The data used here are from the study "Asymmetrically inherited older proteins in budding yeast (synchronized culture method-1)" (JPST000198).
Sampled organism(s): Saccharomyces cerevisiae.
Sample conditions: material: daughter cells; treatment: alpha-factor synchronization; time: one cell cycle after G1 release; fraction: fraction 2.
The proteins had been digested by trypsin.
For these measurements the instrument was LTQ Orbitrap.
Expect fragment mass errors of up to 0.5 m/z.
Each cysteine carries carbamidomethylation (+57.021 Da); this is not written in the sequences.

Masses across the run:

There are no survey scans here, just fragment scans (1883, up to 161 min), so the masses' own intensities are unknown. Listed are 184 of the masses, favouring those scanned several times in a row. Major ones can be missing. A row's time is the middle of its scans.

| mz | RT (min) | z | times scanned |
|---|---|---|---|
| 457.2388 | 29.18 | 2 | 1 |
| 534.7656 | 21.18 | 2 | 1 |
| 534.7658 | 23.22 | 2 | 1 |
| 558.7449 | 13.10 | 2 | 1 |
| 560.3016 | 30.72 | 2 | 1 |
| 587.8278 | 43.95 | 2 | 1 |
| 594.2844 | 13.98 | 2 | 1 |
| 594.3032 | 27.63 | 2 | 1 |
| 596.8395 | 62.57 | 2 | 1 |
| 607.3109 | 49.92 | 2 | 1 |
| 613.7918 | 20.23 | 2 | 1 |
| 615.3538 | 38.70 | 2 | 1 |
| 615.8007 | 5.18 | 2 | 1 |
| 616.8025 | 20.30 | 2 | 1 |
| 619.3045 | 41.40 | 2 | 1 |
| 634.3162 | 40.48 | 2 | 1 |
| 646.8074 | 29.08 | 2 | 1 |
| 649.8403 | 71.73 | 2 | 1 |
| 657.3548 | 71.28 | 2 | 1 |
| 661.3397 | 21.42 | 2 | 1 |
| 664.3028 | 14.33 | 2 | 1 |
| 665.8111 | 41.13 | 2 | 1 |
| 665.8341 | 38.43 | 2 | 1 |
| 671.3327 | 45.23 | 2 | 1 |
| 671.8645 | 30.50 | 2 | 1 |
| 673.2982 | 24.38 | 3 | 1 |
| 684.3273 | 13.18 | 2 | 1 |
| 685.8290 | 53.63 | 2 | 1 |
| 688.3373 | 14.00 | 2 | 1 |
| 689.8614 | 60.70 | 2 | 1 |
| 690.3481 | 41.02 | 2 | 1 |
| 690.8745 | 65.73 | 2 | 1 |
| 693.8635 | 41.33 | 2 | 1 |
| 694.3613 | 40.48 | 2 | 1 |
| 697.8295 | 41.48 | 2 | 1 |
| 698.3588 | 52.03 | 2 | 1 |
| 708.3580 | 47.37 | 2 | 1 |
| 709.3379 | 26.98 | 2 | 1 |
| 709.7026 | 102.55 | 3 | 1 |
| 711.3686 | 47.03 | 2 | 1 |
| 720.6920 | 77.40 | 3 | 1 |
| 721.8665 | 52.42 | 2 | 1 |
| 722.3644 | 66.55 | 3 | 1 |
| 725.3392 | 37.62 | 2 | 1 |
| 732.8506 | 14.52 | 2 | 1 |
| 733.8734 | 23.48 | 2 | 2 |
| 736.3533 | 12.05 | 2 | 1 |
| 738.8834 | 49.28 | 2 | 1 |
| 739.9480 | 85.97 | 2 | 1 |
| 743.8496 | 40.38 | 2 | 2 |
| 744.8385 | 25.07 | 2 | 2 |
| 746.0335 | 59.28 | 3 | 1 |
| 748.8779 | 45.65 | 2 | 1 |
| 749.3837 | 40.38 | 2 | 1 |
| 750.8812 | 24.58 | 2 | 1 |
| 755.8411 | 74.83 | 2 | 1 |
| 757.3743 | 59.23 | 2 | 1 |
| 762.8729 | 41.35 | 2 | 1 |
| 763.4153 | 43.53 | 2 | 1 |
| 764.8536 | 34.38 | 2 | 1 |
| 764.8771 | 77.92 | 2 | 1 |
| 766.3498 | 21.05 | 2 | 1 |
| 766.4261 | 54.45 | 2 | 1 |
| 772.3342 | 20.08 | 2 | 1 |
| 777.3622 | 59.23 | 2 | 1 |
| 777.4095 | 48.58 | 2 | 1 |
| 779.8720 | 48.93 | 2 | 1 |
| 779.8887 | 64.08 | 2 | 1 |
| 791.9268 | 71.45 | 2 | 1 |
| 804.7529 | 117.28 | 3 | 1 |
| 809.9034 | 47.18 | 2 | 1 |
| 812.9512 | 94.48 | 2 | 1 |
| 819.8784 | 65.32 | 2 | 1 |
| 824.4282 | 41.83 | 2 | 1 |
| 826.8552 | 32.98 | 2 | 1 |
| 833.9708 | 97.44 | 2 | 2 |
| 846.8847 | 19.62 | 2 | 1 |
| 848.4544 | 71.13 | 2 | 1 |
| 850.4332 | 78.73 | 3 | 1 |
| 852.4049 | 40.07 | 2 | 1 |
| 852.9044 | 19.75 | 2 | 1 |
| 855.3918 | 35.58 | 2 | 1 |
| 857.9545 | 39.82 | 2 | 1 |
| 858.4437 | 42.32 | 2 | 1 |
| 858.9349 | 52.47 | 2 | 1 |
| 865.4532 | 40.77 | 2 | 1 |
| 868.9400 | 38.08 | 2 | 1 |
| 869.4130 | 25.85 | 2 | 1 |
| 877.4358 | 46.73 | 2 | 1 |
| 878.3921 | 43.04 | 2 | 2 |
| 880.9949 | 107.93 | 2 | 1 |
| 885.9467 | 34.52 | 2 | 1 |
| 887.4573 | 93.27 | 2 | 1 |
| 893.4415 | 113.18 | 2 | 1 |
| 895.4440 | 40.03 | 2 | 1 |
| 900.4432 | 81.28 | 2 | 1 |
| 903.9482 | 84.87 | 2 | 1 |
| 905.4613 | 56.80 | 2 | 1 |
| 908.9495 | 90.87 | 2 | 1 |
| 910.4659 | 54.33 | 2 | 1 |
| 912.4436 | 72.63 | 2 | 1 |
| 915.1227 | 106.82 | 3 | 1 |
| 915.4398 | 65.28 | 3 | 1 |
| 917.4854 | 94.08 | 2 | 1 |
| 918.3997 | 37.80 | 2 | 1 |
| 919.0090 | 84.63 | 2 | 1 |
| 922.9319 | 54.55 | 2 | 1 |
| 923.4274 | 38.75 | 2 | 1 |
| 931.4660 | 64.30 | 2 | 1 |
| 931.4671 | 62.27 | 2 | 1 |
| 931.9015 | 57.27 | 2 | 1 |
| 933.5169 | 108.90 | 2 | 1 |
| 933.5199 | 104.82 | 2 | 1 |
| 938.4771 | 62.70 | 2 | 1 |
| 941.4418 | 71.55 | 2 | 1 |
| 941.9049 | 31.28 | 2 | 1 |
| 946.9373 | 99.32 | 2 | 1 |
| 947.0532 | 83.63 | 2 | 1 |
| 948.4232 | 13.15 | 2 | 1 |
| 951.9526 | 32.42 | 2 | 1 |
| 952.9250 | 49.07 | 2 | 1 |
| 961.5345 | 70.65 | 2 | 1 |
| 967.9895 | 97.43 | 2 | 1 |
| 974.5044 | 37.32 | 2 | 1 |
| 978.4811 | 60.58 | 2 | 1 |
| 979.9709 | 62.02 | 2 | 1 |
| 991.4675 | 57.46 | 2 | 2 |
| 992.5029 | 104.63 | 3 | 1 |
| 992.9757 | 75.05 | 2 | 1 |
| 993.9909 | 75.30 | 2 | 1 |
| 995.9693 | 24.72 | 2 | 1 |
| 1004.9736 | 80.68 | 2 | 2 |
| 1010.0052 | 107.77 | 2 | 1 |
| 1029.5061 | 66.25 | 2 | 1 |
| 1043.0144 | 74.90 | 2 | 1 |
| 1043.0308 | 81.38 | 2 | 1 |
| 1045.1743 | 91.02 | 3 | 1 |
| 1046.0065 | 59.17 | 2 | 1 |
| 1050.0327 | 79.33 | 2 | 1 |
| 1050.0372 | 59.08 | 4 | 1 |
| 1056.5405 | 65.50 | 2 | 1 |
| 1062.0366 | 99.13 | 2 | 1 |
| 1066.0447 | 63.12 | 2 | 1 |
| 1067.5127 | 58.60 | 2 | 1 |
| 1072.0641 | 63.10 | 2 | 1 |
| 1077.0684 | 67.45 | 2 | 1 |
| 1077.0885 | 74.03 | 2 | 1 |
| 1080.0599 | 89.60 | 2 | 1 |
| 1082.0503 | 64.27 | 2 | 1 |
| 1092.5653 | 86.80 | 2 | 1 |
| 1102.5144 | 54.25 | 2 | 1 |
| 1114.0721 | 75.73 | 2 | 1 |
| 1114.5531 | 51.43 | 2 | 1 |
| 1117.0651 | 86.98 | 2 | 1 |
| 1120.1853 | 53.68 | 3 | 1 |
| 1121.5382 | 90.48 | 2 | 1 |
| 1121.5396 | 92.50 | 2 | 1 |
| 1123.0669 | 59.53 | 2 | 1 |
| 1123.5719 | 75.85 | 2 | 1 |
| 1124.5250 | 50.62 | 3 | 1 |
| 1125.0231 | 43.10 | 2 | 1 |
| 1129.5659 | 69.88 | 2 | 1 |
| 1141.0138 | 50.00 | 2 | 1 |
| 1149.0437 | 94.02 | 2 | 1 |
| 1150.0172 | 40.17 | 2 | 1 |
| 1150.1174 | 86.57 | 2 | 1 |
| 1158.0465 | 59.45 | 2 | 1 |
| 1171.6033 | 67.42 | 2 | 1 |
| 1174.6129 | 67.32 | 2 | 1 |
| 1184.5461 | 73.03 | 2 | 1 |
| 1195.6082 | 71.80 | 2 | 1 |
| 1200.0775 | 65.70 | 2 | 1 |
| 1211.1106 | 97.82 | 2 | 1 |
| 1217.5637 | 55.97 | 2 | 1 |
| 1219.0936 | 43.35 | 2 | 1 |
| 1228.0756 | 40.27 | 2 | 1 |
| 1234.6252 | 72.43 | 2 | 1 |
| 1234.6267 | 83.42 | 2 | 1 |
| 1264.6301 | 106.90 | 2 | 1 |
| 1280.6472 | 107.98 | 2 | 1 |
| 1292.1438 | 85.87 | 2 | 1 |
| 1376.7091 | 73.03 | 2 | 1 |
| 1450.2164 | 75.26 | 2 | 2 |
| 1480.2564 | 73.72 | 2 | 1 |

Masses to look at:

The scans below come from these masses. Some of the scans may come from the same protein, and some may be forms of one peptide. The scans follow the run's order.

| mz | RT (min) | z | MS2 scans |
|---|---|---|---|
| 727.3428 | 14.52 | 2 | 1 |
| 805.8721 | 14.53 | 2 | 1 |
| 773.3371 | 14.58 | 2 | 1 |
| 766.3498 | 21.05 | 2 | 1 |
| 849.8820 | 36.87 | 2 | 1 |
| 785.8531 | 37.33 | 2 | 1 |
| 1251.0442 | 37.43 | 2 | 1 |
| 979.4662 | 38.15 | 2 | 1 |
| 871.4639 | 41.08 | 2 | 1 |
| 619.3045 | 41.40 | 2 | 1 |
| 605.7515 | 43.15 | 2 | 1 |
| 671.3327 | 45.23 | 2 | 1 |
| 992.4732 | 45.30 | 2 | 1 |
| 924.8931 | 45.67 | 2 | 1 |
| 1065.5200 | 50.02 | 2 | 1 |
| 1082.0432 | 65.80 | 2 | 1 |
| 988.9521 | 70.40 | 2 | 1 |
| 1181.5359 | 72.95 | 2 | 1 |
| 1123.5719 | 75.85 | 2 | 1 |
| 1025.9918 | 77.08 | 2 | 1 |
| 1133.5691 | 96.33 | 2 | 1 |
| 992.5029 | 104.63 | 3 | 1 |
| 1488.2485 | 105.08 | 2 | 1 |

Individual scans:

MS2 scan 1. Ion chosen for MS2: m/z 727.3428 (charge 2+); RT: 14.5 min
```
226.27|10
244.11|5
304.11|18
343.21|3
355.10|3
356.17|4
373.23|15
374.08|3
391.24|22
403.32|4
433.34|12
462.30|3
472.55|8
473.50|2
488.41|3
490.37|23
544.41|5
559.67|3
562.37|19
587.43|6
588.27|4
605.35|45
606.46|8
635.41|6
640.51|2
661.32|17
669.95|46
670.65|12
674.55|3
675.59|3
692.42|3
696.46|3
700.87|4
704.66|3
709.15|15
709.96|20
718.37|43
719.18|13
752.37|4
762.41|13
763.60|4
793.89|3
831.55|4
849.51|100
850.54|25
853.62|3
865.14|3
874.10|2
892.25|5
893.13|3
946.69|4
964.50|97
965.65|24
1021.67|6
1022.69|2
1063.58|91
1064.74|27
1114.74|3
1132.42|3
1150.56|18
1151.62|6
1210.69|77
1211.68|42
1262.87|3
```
Top hit: DKFVDSTVEEER [99%]
From: Uncharacterized protein YMR196W (YMR196W, Q04336)
What each peak is: 226.27 b2-H2O; 244.11 b2; 304.11 y2; 373.23 b3-H2O; 374.08 b3-H2O 13C; 391.24 b3; 433.34 y3; 462.30 a4; 490.37 b4; 544.41 y4-H2O; 562.37 y4; 587.43 b5-H2O; 605.35 b5; 606.46 b5 13C; 661.32 y5; 669.95 y11²⁺; 692.42 b6; 718.37 prec-H2O²⁺; 762.41 y6; 763.60 y6 13C; 831.55 y7-H2O; 849.51 y7; 850.54 y7 13C; 964.50 y8; 965.65 y8 13C; 1021.67 b9; 1022.69 b9 13C; 1063.58 y9; 1064.74 y9 13C; 1150.56 b10; 1151.62 b10 13C; 1210.69 y10; 1211.68 y10 13C

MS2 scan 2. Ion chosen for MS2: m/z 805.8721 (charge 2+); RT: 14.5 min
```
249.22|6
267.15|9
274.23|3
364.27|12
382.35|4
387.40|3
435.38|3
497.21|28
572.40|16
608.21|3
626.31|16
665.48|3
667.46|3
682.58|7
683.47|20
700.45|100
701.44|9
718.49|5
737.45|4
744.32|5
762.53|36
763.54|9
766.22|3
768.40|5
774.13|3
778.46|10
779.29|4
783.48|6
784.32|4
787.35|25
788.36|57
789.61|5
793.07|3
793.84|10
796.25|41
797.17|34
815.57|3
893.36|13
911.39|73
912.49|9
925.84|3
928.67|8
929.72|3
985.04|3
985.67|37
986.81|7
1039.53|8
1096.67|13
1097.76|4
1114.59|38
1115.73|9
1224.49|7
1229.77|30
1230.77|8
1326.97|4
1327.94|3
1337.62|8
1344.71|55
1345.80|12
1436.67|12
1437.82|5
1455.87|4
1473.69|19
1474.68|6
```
Top hit: HEDDEGIDQGQIVR [99%]
From: Epsin-1 (ENT1, Q12518)
What each peak is: 249.22 b2-H2O; 267.15 b2; 274.23 y2; 364.27 b3-H2O; 387.40 y3; 497.21 b4; 572.40 y5; 608.21 b5-H2O; 626.31 b5; 682.58 y6-H2O; 683.47 y6-NH3; 700.45 y6; 701.44 y6 13C; 737.45 y13²⁺; 768.40 a7; 778.46 b7-H2O; 779.29 b7-H2O 13C; 815.57 y7; 893.36 b8-H2O; 911.39 b8; 912.49 b8 13C; 928.67 y8; 929.72 y8 13C; 985.67 y9; 986.81 y9 13C; 1039.53 b9; 1096.67 y10-H2O; 1097.76 y10-H2O 13C; 1114.59 y10; 1115.73 y10 13C; 1224.49 b11; 1229.77 y11; 1230.77 y11 13C; 1337.62 b12; 1344.71 y12; 1345.80 y12 13C; 1436.67 b13; 1437.82 b13 13C; 1473.69 y13; 1474.68 y13 13C

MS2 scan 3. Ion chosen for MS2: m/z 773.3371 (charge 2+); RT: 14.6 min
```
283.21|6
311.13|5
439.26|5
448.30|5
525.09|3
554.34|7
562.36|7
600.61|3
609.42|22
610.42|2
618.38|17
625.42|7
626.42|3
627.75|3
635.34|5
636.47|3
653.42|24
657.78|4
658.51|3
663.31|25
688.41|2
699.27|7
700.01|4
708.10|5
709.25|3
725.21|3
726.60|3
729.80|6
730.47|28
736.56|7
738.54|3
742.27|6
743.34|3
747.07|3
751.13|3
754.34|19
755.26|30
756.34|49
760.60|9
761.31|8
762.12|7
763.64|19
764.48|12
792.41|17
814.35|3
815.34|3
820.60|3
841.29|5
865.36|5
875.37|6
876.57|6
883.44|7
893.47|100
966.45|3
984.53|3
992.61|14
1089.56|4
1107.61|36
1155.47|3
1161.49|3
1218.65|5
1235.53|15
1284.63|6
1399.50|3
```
Top hit: FYQDVTETNGEDK [99%]
From: Serine/threonine-protein kinase STE20 (STE20, Q03497)
What each peak is: 283.21 a2; 311.13 b2; 439.26 b3; 448.30 y4; 554.34 b4; 562.36 y5; 609.42 y11-H2O²⁺; 618.38 y11²⁺; 625.42 a5; 635.34 b5-H2O; 653.42 b5; 663.31 y6; 700.01 y12²⁺; 754.34 b6; 792.41 y7; 865.36 b7-H2O; 875.37 y8-H2O; 883.44 b7; 893.47 y8; 966.45 b8-H2O; 984.53 b8; 992.61 y9; 1089.56 y10-H2O; 1107.61 y10; 1155.47 b10; 1218.65 y11-NH3; 1235.53 y11; 1284.63 b11; 1399.50 b12

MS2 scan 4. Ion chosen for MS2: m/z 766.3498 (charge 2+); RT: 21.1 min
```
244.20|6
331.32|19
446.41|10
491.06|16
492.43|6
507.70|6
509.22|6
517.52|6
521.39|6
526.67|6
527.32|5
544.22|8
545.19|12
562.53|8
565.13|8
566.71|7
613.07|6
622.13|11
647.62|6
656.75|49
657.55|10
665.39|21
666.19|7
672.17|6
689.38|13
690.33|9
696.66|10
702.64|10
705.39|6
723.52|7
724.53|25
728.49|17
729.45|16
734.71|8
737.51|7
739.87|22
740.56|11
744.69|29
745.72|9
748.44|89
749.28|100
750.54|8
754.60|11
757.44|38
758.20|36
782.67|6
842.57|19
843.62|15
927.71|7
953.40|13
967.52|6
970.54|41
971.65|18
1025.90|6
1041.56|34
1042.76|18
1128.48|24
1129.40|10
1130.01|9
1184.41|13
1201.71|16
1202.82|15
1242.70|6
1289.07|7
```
Top hit: DSSNSAQNYLDSPK[Label:13C(6)] [99%]
From: Glycerophosphocholine phosphodiesterase GDE1 (GDE1, Q02979)
What each peak is: 491.06 b5; 521.39 y9²⁺; 544.22 b6-H2O; 545.19 b6-NH3; 565.13 y5 or y10²⁺; 622.13 y11²⁺; 665.39 y12²⁺; 672.17 b7-H2O; 728.49 y6; 757.44 prec-H2O²⁺; 842.57 y7; 953.40 y8-NH3; 967.52 b9; 970.54 y8; 971.65 y8 13C; 1041.56 y9; 1128.48 y10; 1129.40 y10 13C; 1242.70 y11

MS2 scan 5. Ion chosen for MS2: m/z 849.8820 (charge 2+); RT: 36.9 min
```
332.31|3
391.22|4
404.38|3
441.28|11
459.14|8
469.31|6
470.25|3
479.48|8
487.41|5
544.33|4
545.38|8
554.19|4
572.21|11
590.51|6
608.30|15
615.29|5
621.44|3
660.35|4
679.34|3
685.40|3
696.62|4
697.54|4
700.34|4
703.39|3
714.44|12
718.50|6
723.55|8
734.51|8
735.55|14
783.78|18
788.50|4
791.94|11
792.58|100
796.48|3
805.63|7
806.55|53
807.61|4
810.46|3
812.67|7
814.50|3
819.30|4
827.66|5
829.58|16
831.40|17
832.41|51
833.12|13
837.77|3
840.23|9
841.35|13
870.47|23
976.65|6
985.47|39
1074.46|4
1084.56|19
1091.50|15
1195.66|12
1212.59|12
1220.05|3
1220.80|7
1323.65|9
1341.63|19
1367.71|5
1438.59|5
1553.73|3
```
Top hit: DNKEQVDFDEFANK [99%]
From: Medium-chain fatty acid ethyl ester synthase/esterase 2 (EHT1, P38295)
What each peak is: 332.31 y3; 469.31 b4-H2O; 479.48 y4; 487.41 b4; 608.30 y5; 615.29 b5; 714.44 b6; 735.55 y12²⁺; 792.58 y13²⁺; 829.58 b7; 870.47 y7; 985.47 y8; 1074.46 b9-NH3; 1084.56 y9; 1091.50 b9; 1195.66 y10-NH3; 1212.59 y10; 1323.65 y11-H2O; 1341.63 y11; 1367.71 b11; 1438.59 b12

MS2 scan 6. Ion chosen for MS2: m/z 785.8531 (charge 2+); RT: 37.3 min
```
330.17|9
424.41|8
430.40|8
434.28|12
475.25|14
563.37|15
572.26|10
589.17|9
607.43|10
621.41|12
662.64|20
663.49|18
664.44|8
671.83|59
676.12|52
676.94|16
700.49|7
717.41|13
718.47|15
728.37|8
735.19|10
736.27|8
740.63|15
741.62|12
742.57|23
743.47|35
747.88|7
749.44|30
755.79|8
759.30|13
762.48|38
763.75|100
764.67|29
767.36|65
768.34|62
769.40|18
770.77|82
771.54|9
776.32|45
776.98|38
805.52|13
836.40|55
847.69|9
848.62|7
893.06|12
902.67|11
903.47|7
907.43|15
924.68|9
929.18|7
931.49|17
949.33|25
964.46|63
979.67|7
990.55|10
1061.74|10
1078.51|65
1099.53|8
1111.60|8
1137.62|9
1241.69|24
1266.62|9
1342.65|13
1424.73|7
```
Top hit: DITYNGASWEEGTK [99%]
From: Glycine--tRNA ligase 1, mitochondrial (GRS1, P38088)
What each peak is: 330.17 b3; 434.28 y4; 475.25 b4-H2O; 563.37 y5; 607.43 b5; 621.41 y11²⁺; 671.83 y12²⁺; 717.41 b7-H2O; 728.37 y13²⁺; 749.44 y6; 776.98 prec-H2O²⁺; 836.40 y7; 907.43 y8; 964.46 y9; 990.55 b9-H2O; 1078.51 y10; 1137.62 b10; 1241.69 y11; 1266.62 b11; 1342.65 y12; 1424.73 b13

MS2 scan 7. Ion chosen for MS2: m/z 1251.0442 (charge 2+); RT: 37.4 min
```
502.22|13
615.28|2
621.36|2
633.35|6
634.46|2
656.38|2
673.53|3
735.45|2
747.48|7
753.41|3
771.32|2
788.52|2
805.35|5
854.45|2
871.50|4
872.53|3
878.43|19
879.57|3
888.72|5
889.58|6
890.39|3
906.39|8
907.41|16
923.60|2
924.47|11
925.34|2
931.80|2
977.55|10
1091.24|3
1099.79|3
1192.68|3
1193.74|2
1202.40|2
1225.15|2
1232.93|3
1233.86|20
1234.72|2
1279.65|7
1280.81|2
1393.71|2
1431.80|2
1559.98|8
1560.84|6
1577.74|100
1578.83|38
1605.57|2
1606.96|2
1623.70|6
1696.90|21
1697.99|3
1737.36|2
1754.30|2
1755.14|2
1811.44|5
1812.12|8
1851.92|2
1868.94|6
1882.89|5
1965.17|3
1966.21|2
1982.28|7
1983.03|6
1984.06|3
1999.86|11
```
Top hit: SSENSNADLPSNSSQVMNMPEEK[Label:13C(6)] [40%]
From: Low-affinity glucose transporter HXT3 (HXT3, P32466), if the peptide is right
What each peak is: 621.36 y5-H2O; 735.45 y6-H2O; 753.41 y6; 805.35 b8; 906.39 y16²⁺; 1099.79 y20²⁺; 1696.90 y15; 1697.99 y15 13C; 1882.89 y17

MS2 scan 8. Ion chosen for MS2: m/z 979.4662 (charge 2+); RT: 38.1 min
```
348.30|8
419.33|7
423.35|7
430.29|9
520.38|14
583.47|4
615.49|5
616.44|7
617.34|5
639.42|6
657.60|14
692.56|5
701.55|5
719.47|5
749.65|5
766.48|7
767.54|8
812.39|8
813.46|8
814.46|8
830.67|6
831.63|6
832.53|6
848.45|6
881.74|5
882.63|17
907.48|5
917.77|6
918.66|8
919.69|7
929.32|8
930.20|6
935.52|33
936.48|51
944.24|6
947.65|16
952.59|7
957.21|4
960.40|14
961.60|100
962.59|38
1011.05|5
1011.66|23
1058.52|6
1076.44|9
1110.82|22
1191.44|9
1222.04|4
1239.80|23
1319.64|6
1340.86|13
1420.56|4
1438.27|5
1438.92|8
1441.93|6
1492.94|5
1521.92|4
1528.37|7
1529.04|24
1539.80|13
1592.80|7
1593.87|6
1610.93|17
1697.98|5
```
Top hit: SENVSTTEVEDQLTASNK[Label:13C(6)] [99%]
From: Very long-chain fatty acid transport protein (FAT1, P38225)
What each peak is: 430.29 b4; 639.42 y6; 701.55 b7-H2O; 719.47 b7; 749.65 y7-H2O; 767.54 y7; 814.46 y15²⁺; 830.67 b8-H2O; 831.63 b8-NH3; 848.45 b8; 882.63 y8; 947.65 b9; 1011.66 y9; 1058.52 b10-H2O; 1076.44 b10; 1110.82 y10; 1191.44 b11; 1239.80 y11; 1319.64 b12; 1340.86 y12; 1441.93 y13; 1529.04 y14; 1610.93 y15-NH3

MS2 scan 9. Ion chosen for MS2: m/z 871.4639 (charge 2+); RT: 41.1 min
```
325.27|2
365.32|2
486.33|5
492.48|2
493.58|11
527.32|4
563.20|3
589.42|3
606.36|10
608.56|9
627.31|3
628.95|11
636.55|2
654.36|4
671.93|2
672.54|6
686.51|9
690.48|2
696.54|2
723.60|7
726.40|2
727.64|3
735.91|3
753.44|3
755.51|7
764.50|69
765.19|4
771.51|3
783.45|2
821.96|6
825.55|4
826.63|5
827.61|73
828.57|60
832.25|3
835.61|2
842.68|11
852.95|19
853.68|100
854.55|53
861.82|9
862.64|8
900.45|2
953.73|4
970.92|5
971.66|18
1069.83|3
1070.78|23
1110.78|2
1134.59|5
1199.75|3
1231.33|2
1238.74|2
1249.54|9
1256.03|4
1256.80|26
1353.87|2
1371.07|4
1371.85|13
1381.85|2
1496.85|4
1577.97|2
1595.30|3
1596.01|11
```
Top hit: VDGVDGEVELDDK[Label:13C(6)]LVK[Label:13C(6)] [99%]
From: Glycine--tRNA ligase 1, mitochondrial (GRS1, P38088)
What each peak is: 365.32 y3; 486.33 b5; 628.95 y11²⁺; 654.36 b7-H2O; 672.54 b7; 686.51 y12²⁺; 753.44 b8-H2O; 764.50 y14²⁺; 771.51 b8; 821.96 y15²⁺; 825.55 y7-NH3; 842.68 y7; 900.45 b9; 953.73 y8-H2O; 971.66 y8; 1070.78 y9; 1199.75 y10; 1238.74 y11-H2O; 1256.80 y11; 1353.87 y12-H2O; 1371.85 y12

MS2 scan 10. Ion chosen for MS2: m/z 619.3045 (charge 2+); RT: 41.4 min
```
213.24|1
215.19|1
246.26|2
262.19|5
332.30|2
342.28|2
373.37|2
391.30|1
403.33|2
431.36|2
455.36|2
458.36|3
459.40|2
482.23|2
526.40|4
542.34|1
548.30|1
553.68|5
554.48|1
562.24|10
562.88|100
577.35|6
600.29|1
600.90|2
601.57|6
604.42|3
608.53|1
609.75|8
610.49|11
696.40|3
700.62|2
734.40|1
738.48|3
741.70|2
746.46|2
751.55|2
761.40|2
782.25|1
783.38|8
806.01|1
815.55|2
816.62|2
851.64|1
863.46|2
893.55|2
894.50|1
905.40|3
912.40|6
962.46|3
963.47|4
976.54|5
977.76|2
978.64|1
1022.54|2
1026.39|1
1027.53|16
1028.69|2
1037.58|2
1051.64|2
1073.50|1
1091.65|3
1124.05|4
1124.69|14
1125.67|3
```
Top hit: IPDESLWEDK[Label:13C(6)] [99%]
From: Phosphoserine aminotransferase (SER1, P33330)
What each peak is: 562.88 y9²⁺; 610.49 prec-H2O²⁺; 696.40 y5; 783.38 y6; 912.40 y7; 1027.53 y8; 1028.69 y8 13C; 1124.69 y9; 1125.67 y9 13C

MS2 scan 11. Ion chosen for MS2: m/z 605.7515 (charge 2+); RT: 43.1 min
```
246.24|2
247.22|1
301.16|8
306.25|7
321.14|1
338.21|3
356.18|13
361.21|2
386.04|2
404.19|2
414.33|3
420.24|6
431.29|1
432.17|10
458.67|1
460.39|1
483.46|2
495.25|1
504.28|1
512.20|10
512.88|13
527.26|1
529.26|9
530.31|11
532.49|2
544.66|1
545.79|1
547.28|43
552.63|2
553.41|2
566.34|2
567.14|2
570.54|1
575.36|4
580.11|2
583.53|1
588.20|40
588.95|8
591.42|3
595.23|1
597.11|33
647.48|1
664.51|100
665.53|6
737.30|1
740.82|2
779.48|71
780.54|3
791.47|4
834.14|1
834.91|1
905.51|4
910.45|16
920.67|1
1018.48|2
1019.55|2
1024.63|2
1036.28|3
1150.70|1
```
Top hit: ADNMDPFNMR [99%]
From: Multisubstrate pseudouridine synthase 7 (PUS7, Q08647)
What each peak is: 301.16 b3; 306.25 y2; 414.33 b4-H2O; 420.24 y3; 432.17 b4; 512.88 y8²⁺; 529.26 b5-H2O; 530.31 b5-NH3; 547.28 b5; 597.11 prec-H2O²⁺; 664.51 y5; 665.53 y5 13C; 779.48 y6; 780.54 y6 13C; 791.47 b7; 905.51 b8; 910.45 y7; 1024.63 y8; 1036.28 b9

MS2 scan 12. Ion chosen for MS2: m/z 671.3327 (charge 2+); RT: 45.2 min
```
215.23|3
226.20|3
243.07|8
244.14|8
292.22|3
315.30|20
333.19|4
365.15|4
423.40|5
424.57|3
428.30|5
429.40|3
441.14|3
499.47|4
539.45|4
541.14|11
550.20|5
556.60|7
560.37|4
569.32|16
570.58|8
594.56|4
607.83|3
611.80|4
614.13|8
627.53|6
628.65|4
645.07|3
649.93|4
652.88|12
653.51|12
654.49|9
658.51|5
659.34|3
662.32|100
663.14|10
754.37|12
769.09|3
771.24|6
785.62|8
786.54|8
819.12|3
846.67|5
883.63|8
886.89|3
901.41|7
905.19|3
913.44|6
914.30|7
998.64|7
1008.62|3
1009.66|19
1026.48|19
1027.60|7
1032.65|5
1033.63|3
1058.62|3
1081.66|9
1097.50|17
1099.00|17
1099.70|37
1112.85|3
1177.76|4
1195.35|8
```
Top hit: LETDESMLLYK [99%]
From: Phosphopantothenate--cysteine ligase CAB2 (CAB2, P40506)
What each peak is: 215.23 a2; 243.07 b2; 292.22 y2-H2O; 423.40 y3; 441.14 b4-H2O; 550.20 y9²⁺; 662.32 prec-H2O²⁺; 754.37 y6; 901.41 b8-H2O; 1099.70 y9

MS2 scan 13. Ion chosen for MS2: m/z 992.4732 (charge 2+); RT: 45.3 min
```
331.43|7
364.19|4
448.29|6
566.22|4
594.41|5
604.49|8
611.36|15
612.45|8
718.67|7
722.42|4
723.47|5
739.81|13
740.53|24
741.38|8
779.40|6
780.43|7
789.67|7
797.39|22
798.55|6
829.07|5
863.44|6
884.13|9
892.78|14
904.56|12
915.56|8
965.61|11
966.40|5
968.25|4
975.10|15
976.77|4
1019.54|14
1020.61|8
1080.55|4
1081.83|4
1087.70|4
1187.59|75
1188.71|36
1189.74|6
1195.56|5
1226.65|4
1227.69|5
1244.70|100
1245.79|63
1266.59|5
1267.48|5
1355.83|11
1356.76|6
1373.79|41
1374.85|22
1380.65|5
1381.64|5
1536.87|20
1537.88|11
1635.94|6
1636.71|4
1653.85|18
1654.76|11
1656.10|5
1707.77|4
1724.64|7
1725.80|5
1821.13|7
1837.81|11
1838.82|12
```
Top hit: YLAQPSGNTSSSALM[Oxidation]QGQK [70%]
From: Protein SIC1 (SIC1, P38634), if the peptide is right
What each peak is: 448.29 a4; 904.56 a9; 915.56 b9-NH3; 965.61 y9; 1019.54 b10; 1020.61 b10 13C; 1635.94 b16-NH3; 1707.77 y17; 1837.81 b18; 1838.82 b18 13C

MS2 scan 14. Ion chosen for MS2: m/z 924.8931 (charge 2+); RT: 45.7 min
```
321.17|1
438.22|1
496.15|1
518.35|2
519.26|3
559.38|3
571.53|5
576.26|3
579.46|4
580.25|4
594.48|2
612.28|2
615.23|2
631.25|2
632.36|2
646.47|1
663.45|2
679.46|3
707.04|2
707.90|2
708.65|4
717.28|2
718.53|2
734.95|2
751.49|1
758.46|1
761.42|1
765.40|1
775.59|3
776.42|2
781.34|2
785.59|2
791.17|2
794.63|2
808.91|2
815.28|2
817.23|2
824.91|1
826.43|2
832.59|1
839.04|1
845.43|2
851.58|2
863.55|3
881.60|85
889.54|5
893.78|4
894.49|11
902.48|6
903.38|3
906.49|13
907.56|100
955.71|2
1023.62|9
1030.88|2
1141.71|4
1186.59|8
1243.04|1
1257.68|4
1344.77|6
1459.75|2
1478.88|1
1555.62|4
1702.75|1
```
Top hit: FNQDSAYEWNGQDFK [99%]
From: ISWI chromatin-remodeling complex ATPase ISW1 (ISW1, P38144)
What each peak is: 519.26 y4-H2O; 576.26 y5-H2O; 594.48 y5; 663.45 b6; 708.65 y6; 794.63 y13²⁺; 826.43 b7; 894.49 y7; 955.71 b8; 1023.62 y8; 1141.71 b9; 1186.59 y9; 1257.68 y10; 1344.77 y11; 1459.75 y12; 1555.62 b13

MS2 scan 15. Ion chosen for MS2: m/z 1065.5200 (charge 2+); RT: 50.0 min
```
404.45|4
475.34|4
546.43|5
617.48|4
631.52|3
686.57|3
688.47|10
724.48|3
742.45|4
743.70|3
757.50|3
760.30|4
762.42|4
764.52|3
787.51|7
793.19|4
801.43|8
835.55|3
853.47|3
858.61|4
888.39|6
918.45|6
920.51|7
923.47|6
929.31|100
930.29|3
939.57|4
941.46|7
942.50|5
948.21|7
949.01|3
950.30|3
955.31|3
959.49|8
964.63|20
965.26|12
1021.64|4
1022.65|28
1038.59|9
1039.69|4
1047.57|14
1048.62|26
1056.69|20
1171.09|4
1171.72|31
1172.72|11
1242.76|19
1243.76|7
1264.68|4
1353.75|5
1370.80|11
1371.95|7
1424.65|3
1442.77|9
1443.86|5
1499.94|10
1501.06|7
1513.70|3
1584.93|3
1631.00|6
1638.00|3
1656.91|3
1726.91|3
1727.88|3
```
Top hit: TTAPEMEQADPTAVAAAASIGK [99%]
From: Eisosome protein SEG1 (SEG1, Q04279)
What each peak is: 404.45 y4; 475.34 y5; 546.43 y6; 617.48 y7; 688.47 y8; 742.45 b7-H2O; 760.30 b7; 787.51 y9; 858.61 y10; 888.39 b8; 929.31 y19²⁺; 941.46 b9-H2O; 959.49 b9; 964.63 y20²⁺; 1038.59 y12-H2O; 1056.69 y12; 1171.72 y13; 1172.72 y13 13C; 1242.76 y14; 1243.76 y14 13C; 1353.75 y15-NH3; 1370.80 y15; 1371.95 y15 13C; 1424.65 b14-H2O; 1442.77 b14; 1443.86 b14 13C; 1499.94 y16; 1501.06 y16 13C; 1513.70 b15; 1584.93 b16; 1631.00 y17; 1726.91 b18; 1727.88 b18 13C

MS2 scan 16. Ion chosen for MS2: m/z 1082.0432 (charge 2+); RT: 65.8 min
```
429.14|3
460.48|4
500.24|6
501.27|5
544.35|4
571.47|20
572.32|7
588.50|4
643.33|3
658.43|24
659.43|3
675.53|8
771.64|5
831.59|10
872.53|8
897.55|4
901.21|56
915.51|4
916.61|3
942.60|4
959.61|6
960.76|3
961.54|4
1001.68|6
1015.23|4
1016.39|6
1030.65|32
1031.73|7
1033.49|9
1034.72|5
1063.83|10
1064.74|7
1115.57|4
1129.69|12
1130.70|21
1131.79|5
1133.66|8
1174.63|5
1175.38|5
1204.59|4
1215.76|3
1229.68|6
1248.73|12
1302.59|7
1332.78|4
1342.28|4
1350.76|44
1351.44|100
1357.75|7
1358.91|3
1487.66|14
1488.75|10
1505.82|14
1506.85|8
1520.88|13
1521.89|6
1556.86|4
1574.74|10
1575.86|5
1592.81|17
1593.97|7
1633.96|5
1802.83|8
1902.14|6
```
Top hit: AAGGSADIYQVEETLSPEVVK [99%]
From: Protoplast secreted protein 2 (PST2, Q12335)
What each peak is: 571.47 y5; 572.32 y5 13C; 643.33 b8; 658.43 y6; 659.43 y6 13C; 771.64 y7; 872.53 y8; 1001.68 y9; 1033.49 b11; 1130.70 y10; 1131.79 y10 13C; 1229.68 y11; 1357.75 y12; 1358.91 y12 13C; 1487.66 b15-H2O; 1505.82 b15; 1506.85 b15 13C; 1520.88 y13; 1521.89 y13 13C; 1574.74 b16-H2O; 1592.81 b16; 1593.97 b16 13C; 1633.96 y14

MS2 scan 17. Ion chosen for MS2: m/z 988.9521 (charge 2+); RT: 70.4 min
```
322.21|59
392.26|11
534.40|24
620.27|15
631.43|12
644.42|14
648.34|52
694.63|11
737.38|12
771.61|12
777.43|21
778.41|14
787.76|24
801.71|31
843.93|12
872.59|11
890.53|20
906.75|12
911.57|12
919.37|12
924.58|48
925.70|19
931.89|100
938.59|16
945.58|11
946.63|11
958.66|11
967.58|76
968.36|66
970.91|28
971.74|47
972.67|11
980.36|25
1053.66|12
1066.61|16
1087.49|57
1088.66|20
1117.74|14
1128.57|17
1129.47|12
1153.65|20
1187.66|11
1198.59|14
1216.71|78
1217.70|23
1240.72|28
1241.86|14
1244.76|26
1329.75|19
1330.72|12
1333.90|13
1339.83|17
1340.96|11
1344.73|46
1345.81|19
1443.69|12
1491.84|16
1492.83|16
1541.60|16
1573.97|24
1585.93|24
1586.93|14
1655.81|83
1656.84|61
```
Top hit: DIEQFKEYFENPDFR [99%]
From: Elongator complex protein 3 (ELP3, Q02908)
What each peak is: 322.21 y2; 534.40 y4; 631.43 y5-NH3; 648.34 y5; 777.43 y6; 872.59 b7-H2O; 890.53 b7; 924.58 y7; 925.70 y7 13C; 931.89 y14²⁺; 980.36 prec-H2O²⁺; 1053.66 b8; 1087.49 y8; 1088.66 y8 13C; 1198.59 y9-H2O; 1216.71 y9; 1217.70 y9 13C; 1329.75 b10; 1330.72 b10 13C; 1344.73 y10; 1345.81 y10 13C; 1443.69 b11; 1491.84 y11; 1492.83 y11 13C; 1655.81 b13; 1656.84 b13 13C

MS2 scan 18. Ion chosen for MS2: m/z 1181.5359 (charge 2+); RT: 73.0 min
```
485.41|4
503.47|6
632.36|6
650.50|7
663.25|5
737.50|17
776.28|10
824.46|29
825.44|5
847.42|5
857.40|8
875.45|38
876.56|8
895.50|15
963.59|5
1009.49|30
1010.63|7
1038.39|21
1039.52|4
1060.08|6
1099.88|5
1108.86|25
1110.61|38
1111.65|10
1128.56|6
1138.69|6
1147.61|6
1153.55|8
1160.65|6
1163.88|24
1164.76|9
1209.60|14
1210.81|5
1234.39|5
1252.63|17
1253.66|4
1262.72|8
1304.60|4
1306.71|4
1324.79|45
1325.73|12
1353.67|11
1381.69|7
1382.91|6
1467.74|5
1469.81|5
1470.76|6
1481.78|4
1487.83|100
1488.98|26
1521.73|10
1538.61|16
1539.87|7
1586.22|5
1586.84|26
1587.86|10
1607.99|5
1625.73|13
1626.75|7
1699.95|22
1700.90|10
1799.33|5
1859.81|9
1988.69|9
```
Top hit: GADCCVLVYDVTNASSFENIK [99%]
From: Ypt/Rab-type GTPase YPT7 (YPT7, P32939)
What each peak is: 485.41 y4-H2O; 503.47 y4; 632.36 y5-H2O; 650.50 y5; 663.25 b6; 737.50 y6; 776.28 b7; 824.46 y7; 825.44 y7 13C; 847.42 a8; 857.40 b8-H2O; 875.45 b8; 876.56 b8 13C; 895.50 y8; 1009.49 y9; 1038.39 b9; 1039.52 b9 13C; 1060.08 y18²⁺; 1110.61 y10; 1111.65 y10 13C; 1153.55 b10; 1209.60 y11; 1252.63 b11; 1253.66 b11 13C; 1306.71 y12-H2O; 1324.79 y12; 1325.73 y12 13C; 1353.67 b12; 1467.74 b13; 1469.81 y13-H2O; 1470.76 y13-NH3; 1487.83 y13; 1488.98 y13 13C; 1521.73 b14-NH3; 1538.61 b14; 1586.84 y14; 1587.86 y14 13C; 1625.73 b15; 1626.75 b15 13C; 1699.95 y15; 1700.90 y15 13C; 1859.81 b17

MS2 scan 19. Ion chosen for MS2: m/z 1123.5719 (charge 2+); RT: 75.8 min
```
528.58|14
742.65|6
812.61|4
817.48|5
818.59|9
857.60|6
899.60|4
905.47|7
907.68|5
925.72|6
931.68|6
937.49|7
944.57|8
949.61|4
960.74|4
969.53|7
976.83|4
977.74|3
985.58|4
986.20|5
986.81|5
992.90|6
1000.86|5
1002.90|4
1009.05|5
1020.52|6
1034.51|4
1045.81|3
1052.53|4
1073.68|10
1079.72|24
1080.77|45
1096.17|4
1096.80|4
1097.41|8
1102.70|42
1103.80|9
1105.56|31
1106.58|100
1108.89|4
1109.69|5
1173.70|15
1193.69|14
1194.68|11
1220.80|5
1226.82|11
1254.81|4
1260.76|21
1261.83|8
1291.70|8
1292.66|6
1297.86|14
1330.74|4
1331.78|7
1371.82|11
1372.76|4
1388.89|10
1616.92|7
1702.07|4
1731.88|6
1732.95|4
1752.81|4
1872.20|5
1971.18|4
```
Top hit: ESQIQLAESELSLLEETQAK [60%]
From: Structural maintenance of chromosomes protein 4 (SMC4, Q12267), if the peptide is right
What each peak is: 818.59 y7; 899.60 b8; 931.68 y8; 969.53 b9-NH3; 1097.41 b10-H2O; 1260.76 y11; 1261.83 y11 13C; 1297.86 b12-H2O; 1330.74 y12-NH3

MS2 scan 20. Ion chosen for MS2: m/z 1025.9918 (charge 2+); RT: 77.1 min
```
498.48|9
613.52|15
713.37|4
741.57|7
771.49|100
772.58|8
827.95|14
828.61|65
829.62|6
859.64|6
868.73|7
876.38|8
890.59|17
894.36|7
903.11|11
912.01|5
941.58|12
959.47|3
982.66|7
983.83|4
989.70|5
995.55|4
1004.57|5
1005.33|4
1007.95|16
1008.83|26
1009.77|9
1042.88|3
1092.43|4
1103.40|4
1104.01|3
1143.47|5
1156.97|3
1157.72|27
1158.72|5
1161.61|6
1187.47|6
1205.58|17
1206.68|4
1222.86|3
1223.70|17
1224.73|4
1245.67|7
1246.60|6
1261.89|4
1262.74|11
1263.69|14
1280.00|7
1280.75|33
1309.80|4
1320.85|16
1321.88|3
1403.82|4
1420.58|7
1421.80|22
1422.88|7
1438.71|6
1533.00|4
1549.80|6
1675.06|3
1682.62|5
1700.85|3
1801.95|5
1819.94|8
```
Top hit: VESWQTYDTISQDFLGR[Label:13C(6)] [99%]
From: Translation initiation factor eIF2B subunit epsilon (GCD6, P32501)
What each peak is: 498.48 y4; 613.52 y5; 713.37 b6-H2O; 741.57 y6; 828.61 y7; 829.62 y7 13C; 868.73 y14²⁺; 903.11 y15-H2O²⁺; 912.01 y15²⁺; 941.58 y8; 1157.72 y10; 1158.72 y10 13C; 1205.58 b10-H2O; 1223.70 b10; 1224.73 b10 13C; 1320.85 y11; 1321.88 y11 13C; 1403.82 y12-H2O; 1421.80 y12; 1422.88 y12 13C; 1438.71 b12; 1549.80 y13; 1700.85 b14

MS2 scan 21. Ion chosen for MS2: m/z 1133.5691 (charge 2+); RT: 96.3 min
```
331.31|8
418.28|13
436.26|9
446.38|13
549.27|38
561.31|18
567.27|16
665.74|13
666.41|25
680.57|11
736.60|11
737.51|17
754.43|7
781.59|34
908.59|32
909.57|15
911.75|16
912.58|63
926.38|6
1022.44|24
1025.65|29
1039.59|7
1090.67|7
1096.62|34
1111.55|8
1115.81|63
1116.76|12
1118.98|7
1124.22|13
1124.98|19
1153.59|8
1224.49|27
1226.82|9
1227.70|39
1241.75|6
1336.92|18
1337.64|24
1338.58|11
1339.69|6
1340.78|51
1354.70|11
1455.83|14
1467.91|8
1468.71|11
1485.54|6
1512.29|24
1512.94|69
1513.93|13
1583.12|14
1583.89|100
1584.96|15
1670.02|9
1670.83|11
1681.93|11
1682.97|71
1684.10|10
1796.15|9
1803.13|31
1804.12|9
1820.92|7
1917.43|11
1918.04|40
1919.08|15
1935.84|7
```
Top hit: QPGSTIVAGDIMAIMTLDDPSK[Label:13C(6)] [99%]
From: Acetyl-CoA carboxylase (ACC1, Q00955)
What each peak is: 567.27 y5 or b6-NH3; 666.41 b7-NH3; 680.57 y6; 736.60 b8-H2O; 737.51 b8-NH3; 754.43 b8; 781.59 y7; 908.59 b10-H2O; 912.58 y8; 926.38 b10; 1025.65 y9; 1039.59 b11; 1096.62 y10; 1124.98 prec-H2O²⁺; 1153.59 b12-NH3; 1227.70 y11; 1241.75 b13; 1340.78 y12; 1354.70 b14; 1455.83 y13; 1467.91 b15-H2O; 1512.94 y14; 1513.93 y14 13C; 1583.89 y15; 1584.96 y15 13C; 1681.93 b17-H2O; 1682.97 y16; 1684.10 y16 13C; 1796.15 y17

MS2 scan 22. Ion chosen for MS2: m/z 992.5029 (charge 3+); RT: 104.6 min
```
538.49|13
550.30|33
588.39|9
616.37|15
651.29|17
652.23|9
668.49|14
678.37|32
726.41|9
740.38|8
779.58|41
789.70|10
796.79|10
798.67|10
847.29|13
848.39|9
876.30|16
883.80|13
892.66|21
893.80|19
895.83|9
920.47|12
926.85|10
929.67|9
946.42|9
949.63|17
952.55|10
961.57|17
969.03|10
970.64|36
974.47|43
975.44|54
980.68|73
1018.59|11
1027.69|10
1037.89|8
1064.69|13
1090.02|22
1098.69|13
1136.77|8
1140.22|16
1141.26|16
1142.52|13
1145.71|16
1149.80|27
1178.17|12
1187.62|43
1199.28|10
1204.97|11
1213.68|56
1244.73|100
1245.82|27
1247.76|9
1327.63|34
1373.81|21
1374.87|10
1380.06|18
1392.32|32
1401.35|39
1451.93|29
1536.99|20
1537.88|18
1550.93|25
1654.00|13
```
Top hit: QAAGNLISQGIDALVVCGGDGSLTGADLFR [90%]
From: ATP-dependent 6-phosphofructokinase subunit alpha (PFK1, P16861)
What each peak is: 550.30 y4; 668.49 b7; 678.37 y6; 726.41 b15²⁺; 779.58 y7; 892.66 y8; 961.57 y9-H2O or b20-H2O²⁺; 970.64 b20²⁺; 1018.59 y20²⁺ or y10-H2O; 1149.80 b24²⁺; 1178.17 b25²⁺; 1213.68 b26²⁺; 1247.76 y13-H2O; 1327.63 b28²⁺; 1392.32 b29-H2O²⁺; 1401.35 b29²⁺; 1451.93 b15; 1550.93 b16

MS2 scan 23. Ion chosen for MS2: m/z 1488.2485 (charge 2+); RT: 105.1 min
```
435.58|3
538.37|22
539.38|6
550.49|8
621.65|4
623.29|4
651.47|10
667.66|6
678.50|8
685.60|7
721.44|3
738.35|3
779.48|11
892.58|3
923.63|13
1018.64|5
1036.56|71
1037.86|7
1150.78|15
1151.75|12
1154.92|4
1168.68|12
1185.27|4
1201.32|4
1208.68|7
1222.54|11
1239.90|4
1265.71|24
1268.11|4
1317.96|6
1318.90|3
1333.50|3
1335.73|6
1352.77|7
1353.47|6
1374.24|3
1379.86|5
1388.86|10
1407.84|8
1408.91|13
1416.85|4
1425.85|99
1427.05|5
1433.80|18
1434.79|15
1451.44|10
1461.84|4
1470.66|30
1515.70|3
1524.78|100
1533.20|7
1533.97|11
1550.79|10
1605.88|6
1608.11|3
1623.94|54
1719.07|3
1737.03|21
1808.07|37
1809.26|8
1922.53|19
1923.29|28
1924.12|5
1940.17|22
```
The same neutral mass as scan 22, at another charge and at about the same time. Shared peaks include that scan's b16, y4, y6, y7 and y8.
Top hit: QAAGNLISQGIDALVVCGGDGSLTGADLFR [99%]
From: ATP-dependent 6-phosphofructokinase subunit alpha (PFK1, P16861)
What each peak is: 435.58 y3; 538.37 b6-NH3; 539.38 b6-NH3 13C; 550.49 y4; 621.65 y5; 651.47 b7-NH3; 678.50 y6; 738.35 b8-NH3; 779.48 y7; 892.58 y8; 923.63 b10-NH3; 1036.56 y10; 1150.78 b12-H2O; 1154.92 y23²⁺; 1168.68 b12; 1208.68 y12; 1222.54 b13-NH3; 1239.90 b13; 1265.71 y13; 1335.73 b14-NH3; 1352.77 b14; 1353.47 y27²⁺; 1379.86 y28-H2O²⁺; 1388.86 y28²⁺; 1407.84 y14-H2O; 1408.91 y14-NH3; 1425.85 y14; 1433.80 b15-H2O; 1434.79 b15-H2O 13C; 1524.78 y15; 1533.97 b16-NH3; 1550.79 b16; 1605.88 y16-H2O; 1623.94 y16; 1719.07 y17-H2O; 1737.03 y17; 1808.07 y18; 1809.26 y18 13C; 1923.29 y19; 1924.12 y19 13C; 1940.17 b20

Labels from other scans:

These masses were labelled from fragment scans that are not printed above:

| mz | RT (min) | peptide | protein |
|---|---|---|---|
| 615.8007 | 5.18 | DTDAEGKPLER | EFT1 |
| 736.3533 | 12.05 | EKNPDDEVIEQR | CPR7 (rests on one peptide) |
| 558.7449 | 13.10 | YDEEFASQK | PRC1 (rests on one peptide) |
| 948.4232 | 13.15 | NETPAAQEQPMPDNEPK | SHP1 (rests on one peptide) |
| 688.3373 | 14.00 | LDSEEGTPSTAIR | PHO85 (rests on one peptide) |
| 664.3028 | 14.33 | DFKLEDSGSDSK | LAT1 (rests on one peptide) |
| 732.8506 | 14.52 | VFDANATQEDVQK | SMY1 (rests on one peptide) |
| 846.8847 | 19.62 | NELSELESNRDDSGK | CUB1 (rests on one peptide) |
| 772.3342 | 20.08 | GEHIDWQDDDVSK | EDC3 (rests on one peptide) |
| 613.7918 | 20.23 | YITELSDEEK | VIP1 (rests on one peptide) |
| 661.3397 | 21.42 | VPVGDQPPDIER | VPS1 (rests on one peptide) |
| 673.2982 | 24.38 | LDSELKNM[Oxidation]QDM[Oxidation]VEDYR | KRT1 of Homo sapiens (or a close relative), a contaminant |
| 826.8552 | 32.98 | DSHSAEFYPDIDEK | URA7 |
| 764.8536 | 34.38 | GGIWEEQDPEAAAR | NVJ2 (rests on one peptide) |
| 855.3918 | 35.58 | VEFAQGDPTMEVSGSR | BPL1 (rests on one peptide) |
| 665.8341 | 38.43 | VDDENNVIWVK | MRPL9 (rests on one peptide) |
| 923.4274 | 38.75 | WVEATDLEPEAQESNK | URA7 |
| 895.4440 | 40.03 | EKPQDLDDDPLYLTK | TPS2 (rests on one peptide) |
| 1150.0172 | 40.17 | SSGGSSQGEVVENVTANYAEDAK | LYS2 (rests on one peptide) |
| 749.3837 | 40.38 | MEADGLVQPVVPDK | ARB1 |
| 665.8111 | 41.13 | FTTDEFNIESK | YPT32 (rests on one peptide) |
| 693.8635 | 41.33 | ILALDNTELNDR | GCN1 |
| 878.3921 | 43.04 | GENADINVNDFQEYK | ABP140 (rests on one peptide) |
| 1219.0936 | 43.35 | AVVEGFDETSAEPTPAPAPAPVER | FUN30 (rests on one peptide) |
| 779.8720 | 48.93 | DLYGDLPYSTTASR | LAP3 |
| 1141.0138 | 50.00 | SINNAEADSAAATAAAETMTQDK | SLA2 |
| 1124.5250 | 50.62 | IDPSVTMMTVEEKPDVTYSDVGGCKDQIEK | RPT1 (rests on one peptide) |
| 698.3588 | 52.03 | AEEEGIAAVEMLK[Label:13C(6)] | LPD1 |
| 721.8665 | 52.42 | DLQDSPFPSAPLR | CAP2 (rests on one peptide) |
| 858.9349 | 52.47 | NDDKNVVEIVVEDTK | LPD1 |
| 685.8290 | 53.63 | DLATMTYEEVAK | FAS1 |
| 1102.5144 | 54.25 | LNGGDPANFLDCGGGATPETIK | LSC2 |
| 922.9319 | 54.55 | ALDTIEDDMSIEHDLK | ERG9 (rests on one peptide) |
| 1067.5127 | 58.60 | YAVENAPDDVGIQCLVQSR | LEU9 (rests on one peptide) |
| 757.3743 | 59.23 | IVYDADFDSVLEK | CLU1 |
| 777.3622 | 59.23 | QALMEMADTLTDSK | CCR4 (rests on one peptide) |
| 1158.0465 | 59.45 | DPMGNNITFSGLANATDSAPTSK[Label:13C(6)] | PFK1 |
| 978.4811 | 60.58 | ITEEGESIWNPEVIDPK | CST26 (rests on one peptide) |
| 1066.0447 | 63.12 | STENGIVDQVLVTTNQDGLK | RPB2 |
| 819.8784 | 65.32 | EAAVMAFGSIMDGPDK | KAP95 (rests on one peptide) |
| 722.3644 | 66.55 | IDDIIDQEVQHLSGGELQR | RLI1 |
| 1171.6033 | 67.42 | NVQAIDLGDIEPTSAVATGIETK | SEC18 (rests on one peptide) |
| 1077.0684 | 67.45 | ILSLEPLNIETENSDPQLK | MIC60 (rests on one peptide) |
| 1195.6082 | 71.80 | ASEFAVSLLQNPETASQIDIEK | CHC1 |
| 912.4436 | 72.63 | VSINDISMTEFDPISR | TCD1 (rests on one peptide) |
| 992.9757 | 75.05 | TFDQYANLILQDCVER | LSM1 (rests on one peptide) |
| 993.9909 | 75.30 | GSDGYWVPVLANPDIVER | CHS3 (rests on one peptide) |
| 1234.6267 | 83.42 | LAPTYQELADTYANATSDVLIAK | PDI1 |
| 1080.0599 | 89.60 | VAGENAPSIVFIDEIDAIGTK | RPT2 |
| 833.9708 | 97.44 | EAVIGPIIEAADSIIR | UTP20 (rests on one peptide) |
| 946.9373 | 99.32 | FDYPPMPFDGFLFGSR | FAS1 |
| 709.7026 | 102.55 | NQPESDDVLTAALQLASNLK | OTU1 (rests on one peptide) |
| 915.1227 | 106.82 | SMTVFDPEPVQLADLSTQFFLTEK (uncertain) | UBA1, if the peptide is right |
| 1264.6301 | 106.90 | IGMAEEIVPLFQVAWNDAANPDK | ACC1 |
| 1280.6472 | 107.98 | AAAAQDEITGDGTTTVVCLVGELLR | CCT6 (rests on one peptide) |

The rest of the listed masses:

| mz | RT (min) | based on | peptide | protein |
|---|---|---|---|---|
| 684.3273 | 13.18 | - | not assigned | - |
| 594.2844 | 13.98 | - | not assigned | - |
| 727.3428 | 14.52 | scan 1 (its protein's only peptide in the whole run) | DKFVDSTVEEER | YMR196W (rests on one peptide) |
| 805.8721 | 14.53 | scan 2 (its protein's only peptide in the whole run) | HEDDEGIDQGQIVR | ENT1 (rests on one peptide) |
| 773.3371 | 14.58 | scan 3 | FYQDVTETNGEDK | STE20 |
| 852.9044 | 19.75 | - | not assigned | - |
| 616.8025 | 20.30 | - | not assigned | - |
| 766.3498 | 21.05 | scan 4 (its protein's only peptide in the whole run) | DSSNSAQNYLDSPK[Label:13C(6)] | GDE1 (rests on one peptide) |
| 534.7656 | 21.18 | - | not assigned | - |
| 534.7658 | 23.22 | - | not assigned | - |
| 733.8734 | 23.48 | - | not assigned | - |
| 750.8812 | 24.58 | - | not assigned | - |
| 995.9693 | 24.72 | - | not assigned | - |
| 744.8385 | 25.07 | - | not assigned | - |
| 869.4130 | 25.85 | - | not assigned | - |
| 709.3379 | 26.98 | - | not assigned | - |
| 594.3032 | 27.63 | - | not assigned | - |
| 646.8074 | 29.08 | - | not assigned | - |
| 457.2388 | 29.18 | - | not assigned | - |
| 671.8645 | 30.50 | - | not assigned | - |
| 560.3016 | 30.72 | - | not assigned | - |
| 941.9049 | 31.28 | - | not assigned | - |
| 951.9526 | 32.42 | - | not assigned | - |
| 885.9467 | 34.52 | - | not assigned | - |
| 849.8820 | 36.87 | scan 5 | DNKEQVDFDEFANK | EHT1 |
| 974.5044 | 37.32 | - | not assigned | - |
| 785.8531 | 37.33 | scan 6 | DITYNGASWEEGTK | GRS1 |
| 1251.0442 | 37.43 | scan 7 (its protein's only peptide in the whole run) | SSENSNADLPSNSSQVMNMPEEK[Label:13C(6)] (only a guess) | HXT3, if the peptide is right (rests on one peptide) |
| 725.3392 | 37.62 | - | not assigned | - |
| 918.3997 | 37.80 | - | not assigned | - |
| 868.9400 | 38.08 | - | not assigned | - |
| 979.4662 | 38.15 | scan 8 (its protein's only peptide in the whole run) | SENVSTTEVEDQLTASNK[Label:13C(6)] | FAT1 (rests on one peptide) |
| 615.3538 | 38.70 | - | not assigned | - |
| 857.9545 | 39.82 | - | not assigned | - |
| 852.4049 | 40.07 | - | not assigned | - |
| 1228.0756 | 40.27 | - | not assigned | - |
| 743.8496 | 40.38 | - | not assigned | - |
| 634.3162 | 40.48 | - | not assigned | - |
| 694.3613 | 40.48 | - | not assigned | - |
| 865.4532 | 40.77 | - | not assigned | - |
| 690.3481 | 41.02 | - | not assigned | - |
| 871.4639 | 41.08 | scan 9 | VDGVDGEVELDDK[Label:13C(6)]LVK[Label:13C(6)] | GRS1 |
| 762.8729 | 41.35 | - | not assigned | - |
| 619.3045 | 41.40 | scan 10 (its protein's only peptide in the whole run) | IPDESLWEDK[Label:13C(6)] | SER1 (rests on one peptide) |
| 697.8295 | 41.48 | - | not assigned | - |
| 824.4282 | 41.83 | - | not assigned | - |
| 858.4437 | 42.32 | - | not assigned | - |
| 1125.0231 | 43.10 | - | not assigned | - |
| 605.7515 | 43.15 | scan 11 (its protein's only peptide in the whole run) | ADNMDPFNMR | PUS7 (rests on one peptide) |
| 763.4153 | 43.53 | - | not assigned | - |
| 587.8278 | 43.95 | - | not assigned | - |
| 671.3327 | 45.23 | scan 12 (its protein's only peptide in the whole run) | LETDESMLLYK | CAB2 (rests on one peptide) |
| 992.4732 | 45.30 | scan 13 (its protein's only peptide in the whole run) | YLAQPSGNTSSSALM[Oxidation]QGQK (uncertain) | SIC1, if the peptide is right (rests on one peptide) |
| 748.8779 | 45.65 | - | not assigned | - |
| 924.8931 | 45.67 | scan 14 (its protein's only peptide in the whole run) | FNQDSAYEWNGQDFK | ISW1 (rests on one peptide) |
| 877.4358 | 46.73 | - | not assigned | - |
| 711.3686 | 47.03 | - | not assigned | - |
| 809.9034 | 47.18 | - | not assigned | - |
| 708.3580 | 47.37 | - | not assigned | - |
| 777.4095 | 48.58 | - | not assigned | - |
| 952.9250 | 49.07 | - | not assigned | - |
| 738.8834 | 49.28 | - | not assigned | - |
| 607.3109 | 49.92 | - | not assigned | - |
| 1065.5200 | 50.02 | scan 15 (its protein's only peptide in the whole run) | TTAPEMEQADPTAVAAAASIGK | SEG1 (rests on one peptide) |
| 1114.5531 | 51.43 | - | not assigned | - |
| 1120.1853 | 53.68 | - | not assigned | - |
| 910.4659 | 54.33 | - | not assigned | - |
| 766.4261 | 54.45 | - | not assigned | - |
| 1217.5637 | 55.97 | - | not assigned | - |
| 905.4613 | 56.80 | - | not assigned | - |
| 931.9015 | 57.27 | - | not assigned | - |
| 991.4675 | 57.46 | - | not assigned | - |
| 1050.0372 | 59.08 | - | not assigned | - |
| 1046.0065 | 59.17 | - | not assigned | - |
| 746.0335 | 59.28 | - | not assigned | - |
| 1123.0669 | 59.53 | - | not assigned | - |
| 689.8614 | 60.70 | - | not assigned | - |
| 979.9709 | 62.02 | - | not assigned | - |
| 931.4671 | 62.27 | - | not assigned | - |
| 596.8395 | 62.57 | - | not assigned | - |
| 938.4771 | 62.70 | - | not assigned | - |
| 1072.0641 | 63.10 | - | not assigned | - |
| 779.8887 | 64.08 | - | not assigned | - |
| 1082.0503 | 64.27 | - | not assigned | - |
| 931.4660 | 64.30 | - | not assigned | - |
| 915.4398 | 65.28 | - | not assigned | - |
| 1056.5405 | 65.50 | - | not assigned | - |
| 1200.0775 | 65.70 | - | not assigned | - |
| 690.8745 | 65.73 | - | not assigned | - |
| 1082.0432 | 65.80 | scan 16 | AAGGSADIYQVEETLSPEVVK | PST2 |
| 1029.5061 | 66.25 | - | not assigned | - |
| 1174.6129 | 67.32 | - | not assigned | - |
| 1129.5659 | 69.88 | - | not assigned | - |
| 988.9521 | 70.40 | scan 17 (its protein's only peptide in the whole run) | DIEQFKEYFENPDFR | ELP3 (rests on one peptide) |
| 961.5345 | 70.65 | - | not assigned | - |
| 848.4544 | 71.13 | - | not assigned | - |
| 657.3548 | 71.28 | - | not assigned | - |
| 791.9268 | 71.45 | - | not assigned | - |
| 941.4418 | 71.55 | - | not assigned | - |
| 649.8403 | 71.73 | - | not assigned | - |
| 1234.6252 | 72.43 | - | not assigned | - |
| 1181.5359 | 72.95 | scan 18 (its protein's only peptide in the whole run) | GADCCVLVYDVTNASSFENIK | YPT7 (rests on one peptide) |
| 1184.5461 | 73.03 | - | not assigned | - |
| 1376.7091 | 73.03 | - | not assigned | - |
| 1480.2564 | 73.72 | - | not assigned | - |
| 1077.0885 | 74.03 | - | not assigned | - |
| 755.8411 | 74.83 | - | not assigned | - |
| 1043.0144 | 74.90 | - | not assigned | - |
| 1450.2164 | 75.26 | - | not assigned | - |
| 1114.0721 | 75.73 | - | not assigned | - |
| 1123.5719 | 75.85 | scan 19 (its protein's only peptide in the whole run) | ESQIQLAESELSLLEETQAK (uncertain) | SMC4, if the peptide is right (rests on one peptide) |
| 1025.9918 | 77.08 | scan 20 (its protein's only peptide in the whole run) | VESWQTYDTISQDFLGR[Label:13C(6)] | GCD6 (rests on one peptide) |
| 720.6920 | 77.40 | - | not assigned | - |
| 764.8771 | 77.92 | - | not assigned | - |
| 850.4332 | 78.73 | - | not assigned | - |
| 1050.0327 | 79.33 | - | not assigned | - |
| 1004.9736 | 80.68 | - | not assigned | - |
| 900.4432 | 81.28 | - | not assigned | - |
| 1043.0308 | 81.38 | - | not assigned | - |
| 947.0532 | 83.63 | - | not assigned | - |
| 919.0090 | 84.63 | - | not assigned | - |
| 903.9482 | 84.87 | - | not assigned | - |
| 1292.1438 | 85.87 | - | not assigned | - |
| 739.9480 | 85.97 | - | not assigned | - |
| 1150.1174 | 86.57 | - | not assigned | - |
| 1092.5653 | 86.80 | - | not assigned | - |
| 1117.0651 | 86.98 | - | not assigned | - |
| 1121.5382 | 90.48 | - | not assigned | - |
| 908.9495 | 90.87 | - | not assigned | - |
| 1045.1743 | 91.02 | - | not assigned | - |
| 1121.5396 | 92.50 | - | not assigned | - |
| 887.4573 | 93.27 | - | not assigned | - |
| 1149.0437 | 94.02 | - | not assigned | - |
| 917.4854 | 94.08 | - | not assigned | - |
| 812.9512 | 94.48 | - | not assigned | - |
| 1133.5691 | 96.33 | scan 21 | QPGSTIVAGDIMAIMTLDDPSK[Label:13C(6)] | ACC1 |
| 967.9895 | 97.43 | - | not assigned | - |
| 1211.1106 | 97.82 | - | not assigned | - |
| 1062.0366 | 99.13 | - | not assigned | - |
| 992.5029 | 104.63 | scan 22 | QAAGNLISQGIDALVVCGGDGSLTGADLFR | PFK1 |
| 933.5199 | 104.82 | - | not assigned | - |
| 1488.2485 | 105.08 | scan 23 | QAAGNLISQGIDALVVCGGDGSLTGADLFR | PFK1 |
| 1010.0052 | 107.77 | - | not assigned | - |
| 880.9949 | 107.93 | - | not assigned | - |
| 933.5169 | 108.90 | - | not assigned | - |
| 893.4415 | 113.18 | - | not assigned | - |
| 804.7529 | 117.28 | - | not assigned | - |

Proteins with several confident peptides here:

- Scans 6 and 9: 2 peptides of Glycine--tRNA ligase 1, mitochondrial (GRS1, P38088). These scans cover residues 497-512 and 661-674 of its 690 residues.